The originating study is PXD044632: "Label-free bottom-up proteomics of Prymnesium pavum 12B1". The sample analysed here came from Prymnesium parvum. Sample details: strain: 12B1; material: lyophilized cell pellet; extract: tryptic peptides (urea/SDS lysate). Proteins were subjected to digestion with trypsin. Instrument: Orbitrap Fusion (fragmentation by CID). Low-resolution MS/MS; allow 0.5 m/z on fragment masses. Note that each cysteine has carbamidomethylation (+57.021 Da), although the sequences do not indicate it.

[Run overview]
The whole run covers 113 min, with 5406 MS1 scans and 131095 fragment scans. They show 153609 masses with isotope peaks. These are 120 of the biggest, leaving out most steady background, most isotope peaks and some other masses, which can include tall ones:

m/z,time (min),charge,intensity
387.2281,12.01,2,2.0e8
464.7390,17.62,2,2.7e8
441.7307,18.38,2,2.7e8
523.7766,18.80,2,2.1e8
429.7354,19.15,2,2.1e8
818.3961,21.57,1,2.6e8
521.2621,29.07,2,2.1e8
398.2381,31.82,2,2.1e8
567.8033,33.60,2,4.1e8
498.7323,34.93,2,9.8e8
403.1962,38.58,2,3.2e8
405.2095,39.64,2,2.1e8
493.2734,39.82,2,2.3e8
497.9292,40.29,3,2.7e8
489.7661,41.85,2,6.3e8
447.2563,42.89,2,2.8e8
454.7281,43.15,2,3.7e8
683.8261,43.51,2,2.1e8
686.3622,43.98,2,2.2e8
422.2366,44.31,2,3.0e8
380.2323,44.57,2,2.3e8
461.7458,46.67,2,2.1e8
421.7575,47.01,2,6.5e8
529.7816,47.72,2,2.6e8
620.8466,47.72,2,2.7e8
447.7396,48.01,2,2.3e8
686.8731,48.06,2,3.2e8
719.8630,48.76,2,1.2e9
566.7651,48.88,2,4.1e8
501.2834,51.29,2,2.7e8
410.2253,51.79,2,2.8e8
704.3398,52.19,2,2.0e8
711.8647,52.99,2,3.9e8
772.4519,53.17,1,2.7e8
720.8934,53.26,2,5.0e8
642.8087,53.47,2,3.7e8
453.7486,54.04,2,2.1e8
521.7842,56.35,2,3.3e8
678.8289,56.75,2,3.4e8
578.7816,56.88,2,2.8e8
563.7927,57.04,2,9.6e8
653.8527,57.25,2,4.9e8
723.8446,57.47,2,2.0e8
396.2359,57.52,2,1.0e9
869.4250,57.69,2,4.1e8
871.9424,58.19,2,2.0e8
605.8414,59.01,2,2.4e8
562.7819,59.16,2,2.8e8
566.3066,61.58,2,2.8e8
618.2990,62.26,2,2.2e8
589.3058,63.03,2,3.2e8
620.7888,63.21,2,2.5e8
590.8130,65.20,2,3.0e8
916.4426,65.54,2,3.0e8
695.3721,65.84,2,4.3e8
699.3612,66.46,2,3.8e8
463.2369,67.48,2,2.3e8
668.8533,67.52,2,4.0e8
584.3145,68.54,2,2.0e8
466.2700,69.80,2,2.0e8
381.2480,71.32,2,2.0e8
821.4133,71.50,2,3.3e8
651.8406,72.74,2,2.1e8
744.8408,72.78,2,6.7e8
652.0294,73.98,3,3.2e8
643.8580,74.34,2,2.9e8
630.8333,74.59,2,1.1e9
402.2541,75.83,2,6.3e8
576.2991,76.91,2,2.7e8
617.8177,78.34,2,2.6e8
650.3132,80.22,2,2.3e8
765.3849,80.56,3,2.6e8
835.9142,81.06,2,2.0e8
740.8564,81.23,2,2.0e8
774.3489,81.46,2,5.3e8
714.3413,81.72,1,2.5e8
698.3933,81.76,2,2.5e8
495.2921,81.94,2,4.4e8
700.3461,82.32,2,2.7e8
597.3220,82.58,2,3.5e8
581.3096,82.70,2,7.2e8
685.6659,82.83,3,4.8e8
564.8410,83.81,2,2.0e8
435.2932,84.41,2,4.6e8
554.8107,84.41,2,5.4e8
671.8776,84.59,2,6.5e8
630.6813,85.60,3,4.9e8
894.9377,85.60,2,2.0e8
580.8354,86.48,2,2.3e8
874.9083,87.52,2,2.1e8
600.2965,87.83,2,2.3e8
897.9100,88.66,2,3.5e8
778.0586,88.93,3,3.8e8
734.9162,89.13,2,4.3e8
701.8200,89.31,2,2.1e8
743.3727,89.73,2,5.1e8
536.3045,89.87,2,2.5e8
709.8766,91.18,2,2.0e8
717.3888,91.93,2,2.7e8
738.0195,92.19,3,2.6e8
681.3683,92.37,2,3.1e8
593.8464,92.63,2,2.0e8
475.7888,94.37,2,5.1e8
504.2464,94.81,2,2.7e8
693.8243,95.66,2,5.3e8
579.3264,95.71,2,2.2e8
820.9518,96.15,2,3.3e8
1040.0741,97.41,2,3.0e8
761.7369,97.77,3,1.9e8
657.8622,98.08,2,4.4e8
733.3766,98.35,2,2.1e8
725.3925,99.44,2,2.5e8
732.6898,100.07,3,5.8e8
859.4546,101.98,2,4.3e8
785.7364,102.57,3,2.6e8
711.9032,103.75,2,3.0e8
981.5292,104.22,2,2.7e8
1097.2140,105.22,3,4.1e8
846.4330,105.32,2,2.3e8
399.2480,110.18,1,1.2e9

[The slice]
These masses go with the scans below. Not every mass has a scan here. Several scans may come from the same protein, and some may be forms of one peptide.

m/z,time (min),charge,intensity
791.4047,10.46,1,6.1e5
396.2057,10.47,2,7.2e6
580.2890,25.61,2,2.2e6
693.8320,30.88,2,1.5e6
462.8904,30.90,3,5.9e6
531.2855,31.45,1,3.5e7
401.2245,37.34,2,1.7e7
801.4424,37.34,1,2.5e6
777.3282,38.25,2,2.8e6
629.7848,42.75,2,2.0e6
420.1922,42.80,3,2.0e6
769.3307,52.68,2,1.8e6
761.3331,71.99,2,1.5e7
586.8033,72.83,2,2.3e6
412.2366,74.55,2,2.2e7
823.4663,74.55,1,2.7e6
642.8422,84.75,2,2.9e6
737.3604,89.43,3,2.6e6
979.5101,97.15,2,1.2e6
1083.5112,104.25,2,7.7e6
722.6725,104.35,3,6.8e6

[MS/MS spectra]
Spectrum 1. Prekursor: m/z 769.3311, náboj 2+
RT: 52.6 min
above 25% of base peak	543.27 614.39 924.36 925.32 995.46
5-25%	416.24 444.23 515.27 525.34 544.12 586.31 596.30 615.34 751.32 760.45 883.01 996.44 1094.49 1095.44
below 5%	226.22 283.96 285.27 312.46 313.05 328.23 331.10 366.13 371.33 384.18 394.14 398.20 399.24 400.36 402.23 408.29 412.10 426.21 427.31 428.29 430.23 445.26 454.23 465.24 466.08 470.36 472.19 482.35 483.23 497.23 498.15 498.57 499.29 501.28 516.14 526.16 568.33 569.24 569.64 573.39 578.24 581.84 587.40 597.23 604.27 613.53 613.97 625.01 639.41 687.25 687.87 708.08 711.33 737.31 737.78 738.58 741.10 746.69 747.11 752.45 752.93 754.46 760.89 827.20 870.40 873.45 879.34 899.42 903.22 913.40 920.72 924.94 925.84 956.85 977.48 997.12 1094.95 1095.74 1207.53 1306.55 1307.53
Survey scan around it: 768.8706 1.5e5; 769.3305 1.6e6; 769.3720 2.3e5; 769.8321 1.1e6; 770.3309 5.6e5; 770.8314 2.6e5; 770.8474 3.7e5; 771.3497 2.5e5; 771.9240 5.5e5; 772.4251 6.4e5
Potential peptides:
- AGSDIVAPSDMM[Oxidation]DGR [tentative, 50%]
- AGSDIVAPSDM[Oxidation]MDGR [tentative, 50%]
The fragments leave the site open.
Fragment matches (best match): 924.36 (y8), 995.46 (y9), 614.39 (b7), 543.27 (b6), 996.44 (y9 13C), 1094.49 (y10), 596.30 (b7-H2O), 525.34 (b6-H2O), 760.45 (p-H2O 2+), 444.23 (b5), 515.27 (a6), 615.34 (b7 13C), 586.31 (a7), 416.24 (a5), 544.12 (b6 13C), 426.21 (b5-H2O), 331.10 (b4), 498.15 (y9 2+), 597.23 (b7-H2O 13C), 1306.55 (b13), 1207.53 (y11), 313.05 (b4-H2O), 526.16 (b6-H2O 13C), 445.26 (b5 13C), 427.31 (b5-H2O 13C)

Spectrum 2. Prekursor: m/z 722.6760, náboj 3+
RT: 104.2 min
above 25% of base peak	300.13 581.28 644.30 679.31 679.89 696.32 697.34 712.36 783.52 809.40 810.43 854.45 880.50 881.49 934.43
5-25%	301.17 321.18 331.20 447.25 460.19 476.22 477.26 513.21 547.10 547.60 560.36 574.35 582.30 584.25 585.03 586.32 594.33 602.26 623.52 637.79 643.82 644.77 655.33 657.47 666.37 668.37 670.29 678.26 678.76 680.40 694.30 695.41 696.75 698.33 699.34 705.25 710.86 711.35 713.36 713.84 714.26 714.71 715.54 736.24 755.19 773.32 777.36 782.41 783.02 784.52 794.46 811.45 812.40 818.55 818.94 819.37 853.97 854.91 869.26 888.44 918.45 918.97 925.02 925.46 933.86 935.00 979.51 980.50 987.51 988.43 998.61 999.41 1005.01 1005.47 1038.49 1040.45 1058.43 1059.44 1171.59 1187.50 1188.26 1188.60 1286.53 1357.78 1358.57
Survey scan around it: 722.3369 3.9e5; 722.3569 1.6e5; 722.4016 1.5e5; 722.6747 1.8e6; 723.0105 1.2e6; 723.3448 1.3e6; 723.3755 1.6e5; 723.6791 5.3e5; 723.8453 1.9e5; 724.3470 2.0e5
Potential peptides:
- DALPDSIVCTDVALDPYSSK [confident, 99%]
Fragment matches: 696.32 (y6), 934.43 (y17 2+), 880.50 (y8), 809.40 (y7), 581.28 (y5), 300.13 (b3), 810.43 (y7 13C), 881.49 (y8 13C), 679.31 (b13 2+), 644.30 (b12 2+), 712.36 (b7), 1187.50 (b11), 713.36 (b7 13C), 582.30 (y5 13C), 678.76 (y12 2+), 979.51 (y9), 694.30 (b7-H2O), 1286.53 (b12), 321.18 (y3), 594.33 (b11 2+), 1357.78 (b13)

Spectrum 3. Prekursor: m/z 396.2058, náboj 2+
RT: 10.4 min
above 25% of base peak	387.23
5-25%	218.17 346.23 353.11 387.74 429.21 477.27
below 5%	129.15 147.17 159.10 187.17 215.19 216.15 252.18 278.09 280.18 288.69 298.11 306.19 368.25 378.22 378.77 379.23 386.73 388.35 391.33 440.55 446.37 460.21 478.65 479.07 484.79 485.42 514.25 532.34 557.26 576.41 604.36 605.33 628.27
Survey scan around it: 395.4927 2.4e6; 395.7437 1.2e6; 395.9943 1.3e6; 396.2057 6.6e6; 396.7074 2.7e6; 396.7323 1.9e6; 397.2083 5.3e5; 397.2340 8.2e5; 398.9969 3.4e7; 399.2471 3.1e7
Potential peptides:
- QSVMQAK [confident, 99%]
Fragment matches: 387.23 (p-H2O 2+), 346.23 (y3), 477.27 (y4), 218.17 (y2), 429.21 (b4-NH3), 576.41 (y5), 446.37 (b4), 557.26 (b5-NH3), 298.11 (b3-NH3), 129.15 (y1-H2O), 147.17 (y1), 288.69 (y5 2+)

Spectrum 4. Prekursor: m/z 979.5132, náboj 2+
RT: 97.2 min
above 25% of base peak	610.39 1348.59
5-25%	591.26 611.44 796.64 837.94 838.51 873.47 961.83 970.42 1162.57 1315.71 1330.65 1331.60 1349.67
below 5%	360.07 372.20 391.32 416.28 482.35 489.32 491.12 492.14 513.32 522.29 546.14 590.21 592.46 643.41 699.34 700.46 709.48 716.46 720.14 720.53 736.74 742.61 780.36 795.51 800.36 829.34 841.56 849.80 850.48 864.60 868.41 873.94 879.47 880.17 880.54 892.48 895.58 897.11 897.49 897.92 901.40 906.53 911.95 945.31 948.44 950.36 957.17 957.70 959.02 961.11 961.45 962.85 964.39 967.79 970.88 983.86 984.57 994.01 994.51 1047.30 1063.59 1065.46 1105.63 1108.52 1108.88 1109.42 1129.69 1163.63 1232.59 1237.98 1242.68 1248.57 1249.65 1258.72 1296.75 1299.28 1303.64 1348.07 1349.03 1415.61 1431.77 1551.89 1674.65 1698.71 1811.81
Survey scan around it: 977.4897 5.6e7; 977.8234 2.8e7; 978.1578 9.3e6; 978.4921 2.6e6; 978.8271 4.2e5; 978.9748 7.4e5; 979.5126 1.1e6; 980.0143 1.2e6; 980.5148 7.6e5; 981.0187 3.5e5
Potential peptides:
- VLAPFDGESM[Oxidation]VSVPPGVLK [confident, 99%]
Fragment matches: 610.39 (y6), 1348.59 (b13), 837.94 (y16 2+), 611.44 (y6 13C), 1330.65 (b13-H2O), 796.64 (y8), 873.47 (y17 2+), 1315.71 (y13), 1162.57 (b11), 1331.60 (b13-H2O 13C), 895.58 (y9), 513.32 (y5), 709.48 (y7), 1129.69 (y11), 1163.63 (b11 13C), 643.41 (b6), 1249.65 (b12), 1698.71 (b17), 1063.59 (b10), 1811.81 (b18), 416.28 (y4)

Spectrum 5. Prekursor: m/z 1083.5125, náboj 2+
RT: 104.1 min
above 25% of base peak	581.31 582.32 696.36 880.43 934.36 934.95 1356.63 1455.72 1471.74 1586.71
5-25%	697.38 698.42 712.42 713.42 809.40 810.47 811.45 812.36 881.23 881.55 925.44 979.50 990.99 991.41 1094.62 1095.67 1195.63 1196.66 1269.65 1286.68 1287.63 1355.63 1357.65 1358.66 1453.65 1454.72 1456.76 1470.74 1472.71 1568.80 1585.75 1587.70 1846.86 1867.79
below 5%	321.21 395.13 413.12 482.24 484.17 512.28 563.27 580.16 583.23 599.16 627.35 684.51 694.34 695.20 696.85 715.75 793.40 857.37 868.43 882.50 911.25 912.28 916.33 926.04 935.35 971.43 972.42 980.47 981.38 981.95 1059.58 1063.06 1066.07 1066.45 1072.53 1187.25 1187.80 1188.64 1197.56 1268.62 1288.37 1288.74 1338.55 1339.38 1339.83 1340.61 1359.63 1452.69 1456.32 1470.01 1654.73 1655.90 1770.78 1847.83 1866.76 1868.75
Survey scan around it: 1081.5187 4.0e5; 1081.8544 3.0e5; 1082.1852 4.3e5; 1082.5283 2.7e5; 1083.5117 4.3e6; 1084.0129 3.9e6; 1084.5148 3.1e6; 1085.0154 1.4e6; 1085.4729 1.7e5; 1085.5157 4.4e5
Same neutral mass as scan 2, at another charge and at about the same time. The peaks in common include scan 2's b13, y3, y5, y6, y7, y8, y9 and y17 2+.
Potential peptides:
- DALPDSIVCTDVALDPYSSK [confident, 99%]
Fragment matches: 934.36 (y17 2+), 581.31 (y5), 696.36 (y6), 880.43 (y8), 1355.63 (y12), 1357.65 (b13), 1454.72 (y13), 1470.74 (b14), 1286.68 (b12), 809.40 (y7), 712.42 (b7), 811.45 (b8), 1358.66 (b13 13C), 1585.75 (b15), 1094.62 (y10), 979.50 (y9), 1195.63 (y11), 1095.67 (y10 13C), 713.42 (b7 13C), 1268.62 (b12-H2O), 980.47 (y9 13C), 512.28 (b5), 1072.53 (b10), 1452.69 (b14-H2O), 971.43 (b9), 321.21 (y3), 1340.61 (b13-NH3), 1338.55 (y12-NH3), 694.34 (b7-H2O), 599.16 (b6), 563.27 (y5-H2O), 793.40 (b8-H2O), 1339.38 (y12-NH3 13C)

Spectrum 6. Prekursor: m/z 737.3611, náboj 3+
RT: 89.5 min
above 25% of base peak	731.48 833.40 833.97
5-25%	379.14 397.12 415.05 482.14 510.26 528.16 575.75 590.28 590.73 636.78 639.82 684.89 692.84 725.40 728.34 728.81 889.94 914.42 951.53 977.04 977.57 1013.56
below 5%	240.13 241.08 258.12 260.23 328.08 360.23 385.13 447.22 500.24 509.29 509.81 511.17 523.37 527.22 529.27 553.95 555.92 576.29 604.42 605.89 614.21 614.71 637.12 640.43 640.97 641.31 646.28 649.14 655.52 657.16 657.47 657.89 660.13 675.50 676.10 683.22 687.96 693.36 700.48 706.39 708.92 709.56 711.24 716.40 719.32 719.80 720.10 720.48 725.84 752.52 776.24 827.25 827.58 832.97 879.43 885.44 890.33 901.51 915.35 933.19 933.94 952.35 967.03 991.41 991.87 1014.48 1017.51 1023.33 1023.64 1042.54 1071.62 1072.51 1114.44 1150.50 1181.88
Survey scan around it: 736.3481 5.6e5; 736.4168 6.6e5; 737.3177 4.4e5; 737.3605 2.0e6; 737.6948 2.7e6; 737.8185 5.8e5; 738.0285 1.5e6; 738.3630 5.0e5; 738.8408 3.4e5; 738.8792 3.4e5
Potential peptides:
- QESSLPIAAYHVSGEYSMLK [confident, 99%]
Fragment matches: 833.40 (y15 2+), 731.48 (p-H2O 3+), 639.82 (b12-H2O 2+), 977.04 (y18 2+), 914.42 (y8), 728.34 (y13 2+), 415.05 (b4-NH3), 1013.56 (y9), 915.35 (y8 13C), 657.47 (y11 2+), 827.25 (y7), 1150.50 (y10), 1014.48 (y9 13C)

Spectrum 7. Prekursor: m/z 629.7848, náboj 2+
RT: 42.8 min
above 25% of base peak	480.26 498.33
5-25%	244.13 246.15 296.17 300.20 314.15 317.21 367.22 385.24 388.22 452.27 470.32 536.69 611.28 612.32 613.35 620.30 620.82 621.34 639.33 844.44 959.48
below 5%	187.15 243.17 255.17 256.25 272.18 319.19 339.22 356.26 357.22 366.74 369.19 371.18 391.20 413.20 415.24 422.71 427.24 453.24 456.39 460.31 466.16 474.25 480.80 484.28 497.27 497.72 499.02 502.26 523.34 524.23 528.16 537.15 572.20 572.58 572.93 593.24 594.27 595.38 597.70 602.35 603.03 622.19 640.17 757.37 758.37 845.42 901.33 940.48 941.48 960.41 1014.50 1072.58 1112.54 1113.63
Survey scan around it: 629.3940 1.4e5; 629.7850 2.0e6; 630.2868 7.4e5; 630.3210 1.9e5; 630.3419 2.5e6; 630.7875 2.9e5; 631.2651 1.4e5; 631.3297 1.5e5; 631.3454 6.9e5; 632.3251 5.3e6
Potential peptides:
- DALDSHPGFGDK [confident, 99%]
Fragment matches: 480.26 (y9 2+), 620.30 (y6), 844.44 (y8), 620.82 (p-H2O 2+), 388.22 (b8-H2O 2+), 959.48 (y9), 244.13 (y2-H2O), 639.33 (b6), 611.28 (a6), 300.20 (b3), 757.37 (y7), 602.35 (y6-H2O), 845.42 (y8 13C), 960.41 (y9 13C), 415.24 (b4), 1112.54 (b11), 484.28 (b5-H2O), 422.71 (y8 2+), 523.34 (y5), 502.26 (b5), 1113.63 (b11 13C), 758.37 (y7 13C), 640.17 (b6 13C)

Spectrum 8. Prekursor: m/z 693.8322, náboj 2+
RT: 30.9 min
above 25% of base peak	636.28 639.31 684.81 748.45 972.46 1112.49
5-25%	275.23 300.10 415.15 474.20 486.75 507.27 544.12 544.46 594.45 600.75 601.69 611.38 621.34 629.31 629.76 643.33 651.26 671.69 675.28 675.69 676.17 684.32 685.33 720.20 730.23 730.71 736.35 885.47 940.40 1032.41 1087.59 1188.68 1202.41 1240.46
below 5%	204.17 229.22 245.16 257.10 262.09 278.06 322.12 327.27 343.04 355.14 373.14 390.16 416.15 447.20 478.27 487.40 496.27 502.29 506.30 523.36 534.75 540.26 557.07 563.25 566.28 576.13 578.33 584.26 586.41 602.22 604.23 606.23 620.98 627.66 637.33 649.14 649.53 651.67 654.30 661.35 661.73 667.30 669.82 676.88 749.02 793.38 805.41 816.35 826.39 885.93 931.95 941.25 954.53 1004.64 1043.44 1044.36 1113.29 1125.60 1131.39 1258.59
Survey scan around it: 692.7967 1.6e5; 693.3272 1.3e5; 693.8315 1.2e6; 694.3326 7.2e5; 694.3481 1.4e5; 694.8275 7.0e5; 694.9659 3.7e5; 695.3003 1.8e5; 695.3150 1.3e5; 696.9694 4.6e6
Relative to scan 7, this peptide measures about 128.09 Da heavier. Recurring here: that scan's b3, b4, b5, b6 and b11. Moved by the same mass: that scan's y6 to 748.45 (y7 here), y7 to 885.47 (y8 here), y8 to 972.46 (y9 here), y9 to 1087.59 (y10 here).
Potential peptides:
- DALDSHPGFGDKK [confident, 99%]
Fragment matches: 748.45 (y7), 1112.49 (b11), 684.81 (p-H2O 2+), 639.31 (b6), 972.46 (y9), 636.28 (y12 2+), 275.23 (y2), 1087.59 (y10), 611.38 (a6), 600.75 (y11 2+), 1240.46 (b12), 415.15 (b4), 940.40 (b9), 885.47 (y8), 300.10 (b3), 474.20 (a5), 594.45 (y5), 736.35 (b7), 502.29 (b5), 447.20 (y4), 954.53 (y9-H2O), 416.15 (b4 13C), 793.38 (b8), 390.16 (y3), 941.25 (b9 13C)

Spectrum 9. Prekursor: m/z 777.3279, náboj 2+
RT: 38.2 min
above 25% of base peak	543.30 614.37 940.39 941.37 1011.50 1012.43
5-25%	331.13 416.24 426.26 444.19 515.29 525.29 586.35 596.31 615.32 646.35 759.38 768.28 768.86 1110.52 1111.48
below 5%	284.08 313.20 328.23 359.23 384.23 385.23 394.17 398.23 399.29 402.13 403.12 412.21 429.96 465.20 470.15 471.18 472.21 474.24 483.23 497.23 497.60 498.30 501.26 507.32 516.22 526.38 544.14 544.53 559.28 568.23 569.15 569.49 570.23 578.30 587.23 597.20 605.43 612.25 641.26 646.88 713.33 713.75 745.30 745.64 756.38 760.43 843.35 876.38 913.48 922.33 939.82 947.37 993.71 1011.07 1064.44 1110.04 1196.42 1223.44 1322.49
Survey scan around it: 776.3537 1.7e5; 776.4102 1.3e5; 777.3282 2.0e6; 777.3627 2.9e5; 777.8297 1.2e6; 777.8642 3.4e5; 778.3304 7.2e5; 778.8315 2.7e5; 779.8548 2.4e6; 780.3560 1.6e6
Potential peptides:
- AGSDIVAPSDM[Oxidation]M[Oxidation]DGR [confident, 99%]
Fragment matches: 940.39 (y8), 1011.50 (y9), 614.37 (b7), 941.37 (y8 13C), 1012.43 (y9 13C), 543.30 (b6), 1110.52 (y10), 596.31 (b7-H2O), 525.29 (b6-H2O), 515.29 (a6), 1111.48 (y10 13C), 615.32 (b7 13C), 586.35 (a7), 444.19 (b5), 426.26 (b5-H2O), 331.13 (b4), 416.24 (a5), 313.20 (b4-H2O), 544.14 (b6 13C), 597.20 (b7-H2O 13C), 843.35 (y7), 641.26 (y5), 1322.49 (b13), 497.23 (y9-H2O 2+), 913.48 (b10), 526.38 (b6-H2O 13C)

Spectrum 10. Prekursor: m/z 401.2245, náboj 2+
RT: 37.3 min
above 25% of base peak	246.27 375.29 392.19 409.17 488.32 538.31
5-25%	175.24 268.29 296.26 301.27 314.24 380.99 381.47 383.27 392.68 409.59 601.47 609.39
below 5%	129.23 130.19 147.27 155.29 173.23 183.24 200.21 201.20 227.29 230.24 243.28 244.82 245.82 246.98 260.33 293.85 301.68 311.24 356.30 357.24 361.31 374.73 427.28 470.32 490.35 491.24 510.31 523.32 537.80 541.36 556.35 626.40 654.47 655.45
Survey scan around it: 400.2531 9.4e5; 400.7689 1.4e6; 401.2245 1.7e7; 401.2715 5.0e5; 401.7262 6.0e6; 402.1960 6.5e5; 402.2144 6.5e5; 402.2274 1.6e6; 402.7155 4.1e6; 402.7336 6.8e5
Potential peptides:
- EALLEAR [fairly confident, 85%]
Fragment matches: 375.29 (y3), 392.19 (p-H2O 2+), 246.27 (y2), 488.32 (y4), 538.31 (b5-H2O), 296.26 (b3-H2O), 301.27 (y5 2+), 601.47 (y5), 175.24 (y1), 314.24 (b3), 609.39 (b6-H2O), 654.47 (y6-H2O), 201.20 (b2), 183.24 (b2-H2O), 427.28 (b4)

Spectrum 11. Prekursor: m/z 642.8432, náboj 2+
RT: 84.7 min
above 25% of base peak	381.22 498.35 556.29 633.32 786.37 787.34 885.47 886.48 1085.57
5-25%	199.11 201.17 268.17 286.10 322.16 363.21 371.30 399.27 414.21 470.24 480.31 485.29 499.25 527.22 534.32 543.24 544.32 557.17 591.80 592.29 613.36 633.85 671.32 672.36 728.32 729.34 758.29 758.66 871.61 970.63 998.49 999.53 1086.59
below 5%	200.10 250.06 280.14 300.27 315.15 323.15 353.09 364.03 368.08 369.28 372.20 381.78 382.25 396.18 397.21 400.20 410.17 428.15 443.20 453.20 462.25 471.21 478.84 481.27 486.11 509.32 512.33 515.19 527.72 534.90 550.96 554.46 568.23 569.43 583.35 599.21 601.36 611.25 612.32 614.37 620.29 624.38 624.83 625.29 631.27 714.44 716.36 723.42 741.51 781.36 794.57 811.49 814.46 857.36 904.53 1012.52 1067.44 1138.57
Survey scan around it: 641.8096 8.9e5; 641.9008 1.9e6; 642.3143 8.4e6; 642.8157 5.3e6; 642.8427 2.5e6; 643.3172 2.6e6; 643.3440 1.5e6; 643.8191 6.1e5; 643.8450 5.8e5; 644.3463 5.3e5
Potential peptides:
- AGADVILTYYAK [confident, 99%]
Fragment matches: 1085.57 (y9), 381.22 (y3), 633.85 (p-H2O 2+), 871.61 (y7), 1086.59 (y9 13C), 414.21 (b5), 758.29 (y6), 527.22 (b6 or y4-NH3), 544.32 (y4), 970.63 (y8), 201.17 (y2-NH3), 363.21 (y3-H2O), 315.15 (b4), 741.51 (b8), 904.53 (b9), 509.32 (b6-H2O), 396.18 (b5-H2O), 723.42 (b8-H2O), 364.03 (y3-H2O 13C)

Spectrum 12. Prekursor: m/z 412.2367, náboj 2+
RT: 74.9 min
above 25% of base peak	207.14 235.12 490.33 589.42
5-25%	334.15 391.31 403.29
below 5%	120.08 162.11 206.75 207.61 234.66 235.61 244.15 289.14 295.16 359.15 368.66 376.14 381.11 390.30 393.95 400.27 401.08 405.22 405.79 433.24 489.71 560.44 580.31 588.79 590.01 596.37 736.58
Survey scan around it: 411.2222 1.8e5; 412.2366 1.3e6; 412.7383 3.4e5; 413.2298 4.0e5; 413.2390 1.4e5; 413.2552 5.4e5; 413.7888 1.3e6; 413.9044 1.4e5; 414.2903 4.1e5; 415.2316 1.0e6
Potential peptides:
- SFVVFPK [confident, 99%]
Fragment matches: 589.42 (y5), 207.14 (a2), 235.12 (b2), 490.33 (y4), 334.15 (b3), 391.31 (y3), 403.29 (p-H2O 2+), 433.24 (b4), 244.15 (y2), 580.31 (b5)

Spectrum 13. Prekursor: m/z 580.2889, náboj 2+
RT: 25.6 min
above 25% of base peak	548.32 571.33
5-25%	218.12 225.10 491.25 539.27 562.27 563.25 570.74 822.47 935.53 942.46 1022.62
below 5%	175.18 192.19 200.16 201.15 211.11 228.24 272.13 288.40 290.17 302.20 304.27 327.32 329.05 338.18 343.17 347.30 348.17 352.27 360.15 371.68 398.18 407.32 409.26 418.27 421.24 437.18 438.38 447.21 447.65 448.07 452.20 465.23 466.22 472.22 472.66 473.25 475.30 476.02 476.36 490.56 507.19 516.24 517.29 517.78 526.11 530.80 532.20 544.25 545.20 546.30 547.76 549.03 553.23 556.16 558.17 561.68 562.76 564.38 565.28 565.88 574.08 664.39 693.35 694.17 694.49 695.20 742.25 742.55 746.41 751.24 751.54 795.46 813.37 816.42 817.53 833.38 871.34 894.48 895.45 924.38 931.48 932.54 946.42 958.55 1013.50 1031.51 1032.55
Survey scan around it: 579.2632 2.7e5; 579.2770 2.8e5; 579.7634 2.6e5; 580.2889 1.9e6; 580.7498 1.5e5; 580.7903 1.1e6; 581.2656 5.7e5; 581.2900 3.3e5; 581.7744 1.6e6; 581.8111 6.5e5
Potential peptides:
- HSLASM[Oxidation]VAEAK [confident, 99%]
Fragment matches: 571.33 (p-H2O 2+), 935.53 (y9), 1022.62 (y10), 225.10 (b2), 942.46 (b9), 822.47 (y8), 218.12 (y2), 1013.50 (b10), 924.38 (b9-H2O), 751.54 (y7), 409.26 (b4), 338.18 (b3), 418.27 (y4), 813.37 (b8)

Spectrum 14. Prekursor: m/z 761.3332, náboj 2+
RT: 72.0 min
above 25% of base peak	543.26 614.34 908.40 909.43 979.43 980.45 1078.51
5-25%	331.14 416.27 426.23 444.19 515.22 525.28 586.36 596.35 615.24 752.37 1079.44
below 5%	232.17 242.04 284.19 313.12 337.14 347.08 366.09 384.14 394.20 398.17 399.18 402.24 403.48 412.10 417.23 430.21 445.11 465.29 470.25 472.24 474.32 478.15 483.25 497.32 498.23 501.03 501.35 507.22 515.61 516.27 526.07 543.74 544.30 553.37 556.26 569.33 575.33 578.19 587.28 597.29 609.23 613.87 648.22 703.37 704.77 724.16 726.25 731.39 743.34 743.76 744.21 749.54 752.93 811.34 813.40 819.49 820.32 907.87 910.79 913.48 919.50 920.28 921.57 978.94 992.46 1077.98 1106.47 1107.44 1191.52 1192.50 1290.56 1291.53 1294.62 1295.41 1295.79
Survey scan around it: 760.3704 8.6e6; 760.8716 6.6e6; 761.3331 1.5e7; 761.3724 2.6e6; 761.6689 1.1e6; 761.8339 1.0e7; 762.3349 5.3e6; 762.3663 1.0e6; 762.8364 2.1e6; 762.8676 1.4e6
Against scan 9, the neutral mass is about 31.99 Da lighter. The peaks in common include that scan's b4, b5, b6 and b7. Moved by the same mass: that scan's b13 to 1290.56, y5 to 609.23, y7 to 811.34, y8 to 908.40, y9 to 979.43.
Potential peptides:
- AGSDIVAPSDMMDGR [confident, 99%]
Fragment matches: 908.40 (y8), 979.43 (y9), 614.34 (b7), 1078.51 (y10), 909.43 (y8 13C), 980.45 (y9 13C), 543.26 (b6), 596.35 (b7-H2O or y11 2+), 1079.44 (y10 13C), 444.19 (b5), 525.28 (b6-H2O), 615.24 (b7 13C), 416.27 (a5), 586.36 (a7), 331.14 (b4), 752.37 (p-H2O 2+), 515.22 (a6), 426.23 (b5-H2O), 313.12 (b4-H2O), 1290.56 (b13), 445.11 (b5 13C), 1191.52 (y11), 609.23 (y5), 811.34 (y7), 1291.53 (b13 13C), 1192.50 (y11 13C)

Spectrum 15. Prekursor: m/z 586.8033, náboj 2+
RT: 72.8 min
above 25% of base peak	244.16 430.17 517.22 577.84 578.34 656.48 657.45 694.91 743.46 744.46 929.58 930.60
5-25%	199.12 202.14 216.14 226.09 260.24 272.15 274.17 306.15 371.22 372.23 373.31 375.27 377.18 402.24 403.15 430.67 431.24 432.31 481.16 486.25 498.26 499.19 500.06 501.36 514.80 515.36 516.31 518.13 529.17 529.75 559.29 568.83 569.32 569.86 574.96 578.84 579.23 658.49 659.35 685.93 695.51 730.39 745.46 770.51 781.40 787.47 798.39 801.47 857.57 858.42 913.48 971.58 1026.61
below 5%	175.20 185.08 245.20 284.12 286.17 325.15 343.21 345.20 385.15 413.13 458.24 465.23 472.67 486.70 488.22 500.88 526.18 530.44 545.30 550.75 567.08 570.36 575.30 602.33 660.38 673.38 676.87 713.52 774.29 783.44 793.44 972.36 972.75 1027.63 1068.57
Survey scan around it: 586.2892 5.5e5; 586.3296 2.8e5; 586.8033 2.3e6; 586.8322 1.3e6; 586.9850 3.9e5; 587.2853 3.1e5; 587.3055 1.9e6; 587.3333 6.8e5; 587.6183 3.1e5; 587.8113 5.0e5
Potential peptides:
- NEWSPALTVR [confident, 99%]
Fragment matches: 929.58 (y8), 743.46 (y7), 577.84 (p-H2O 2+), 656.48 (y6), 430.17 (b3), 517.22 (b4), 930.60 (y8 13C), 244.16 (b2), 744.46 (y7 13C), 781.40 (b7-NH3), 226.09 (b2-H2O), 375.27 (y3), 216.14 (a2), 529.75 (y9 2+), 559.29 (y5), 518.13 (b4 13C), 798.39 (b7), 402.24 (a3), 274.17 (y2), 413.13 (b3-NH3), 175.20 (y1)

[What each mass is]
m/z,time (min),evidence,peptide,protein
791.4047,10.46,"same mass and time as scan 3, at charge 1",QSVMQAK,Delta-aminolevulinic acid dehydratase (A0AB34JJ04)
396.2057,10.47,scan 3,QSVMQAK,Delta-aminolevulinic acid dehydratase (A0AB34JJ04)
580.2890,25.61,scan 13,HSLASM[Oxidation]VAEAK,Delta-aminolevulinic acid dehydratase (A0AB34JJ04)
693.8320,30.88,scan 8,DALDSHPGFGDKK,Delta-aminolevulinic acid dehydratase (A0AB34JJ04)
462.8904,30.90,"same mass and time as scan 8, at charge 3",DALDSHPGFGDKK,Delta-aminolevulinic acid dehydratase (A0AB34JJ04)
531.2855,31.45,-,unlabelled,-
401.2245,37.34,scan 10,EALLEAR,Delta-aminolevulinic acid dehydratase (A0AB34JJ04)
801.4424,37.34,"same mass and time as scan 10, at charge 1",EALLEAR,Delta-aminolevulinic acid dehydratase (A0AB34JJ04)
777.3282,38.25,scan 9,AGSDIVAPSDM[Oxidation]M[Oxidation]DGR,Delta-aminolevulinic acid dehydratase (A0AB34JJ04)
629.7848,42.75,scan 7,DALDSHPGFGDK,Delta-aminolevulinic acid dehydratase (A0AB34JJ04)
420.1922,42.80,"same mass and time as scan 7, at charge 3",DALDSHPGFGDK,Delta-aminolevulinic acid dehydratase (A0AB34JJ04)
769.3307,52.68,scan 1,AGSDIVAPSDMM[Oxidation]DGR (site uncertain),Delta-aminolevulinic acid dehydratase (A0AB34JJ04)
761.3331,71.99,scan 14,AGSDIVAPSDMMDGR,Delta-aminolevulinic acid dehydratase (A0AB34JJ04)
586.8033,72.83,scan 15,NEWSPALTVR,E2 ubiquitin-conjugating enzyme (A0AB34JGE5)
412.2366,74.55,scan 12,SFVVFPK,Delta-aminolevulinic acid dehydratase (A0AB34JJ04)
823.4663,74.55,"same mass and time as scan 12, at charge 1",SFVVFPK,Delta-aminolevulinic acid dehydratase (A0AB34JJ04)
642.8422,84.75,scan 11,AGADVILTYYAK,Delta-aminolevulinic acid dehydratase (A0AB34JJ04)
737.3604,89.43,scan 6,QESSLPIAAYHVSGEYSMLK,Delta-aminolevulinic acid dehydratase (A0AB34JJ04)
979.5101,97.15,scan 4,VLAPFDGESM[Oxidation]VSVPPGVLK,Delta-aminolevulinic acid dehydratase (A0AB34JJ04)
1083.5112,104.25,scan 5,DALPDSIVCTDVALDPYSSK,Delta-aminolevulinic acid dehydratase (A0AB34JJ04)
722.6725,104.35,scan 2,DALPDSIVCTDVALDPYSSK,Delta-aminolevulinic acid dehydratase (A0AB34JJ04)

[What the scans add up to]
- Scans 1, 2, 3, 4, 5, 6, 7, 8, 9, 10, 11, 12, 13 and 14: 11 peptides of Delta-aminolevulinic acid dehydratase (AB1Y20_021214, A0AB34JJ04). These scans cover residues 37-55, 117-127, 136-142, 171-190, 213-234, 269-281, 292-298, 325-344 and 368-379 of its 392 residues.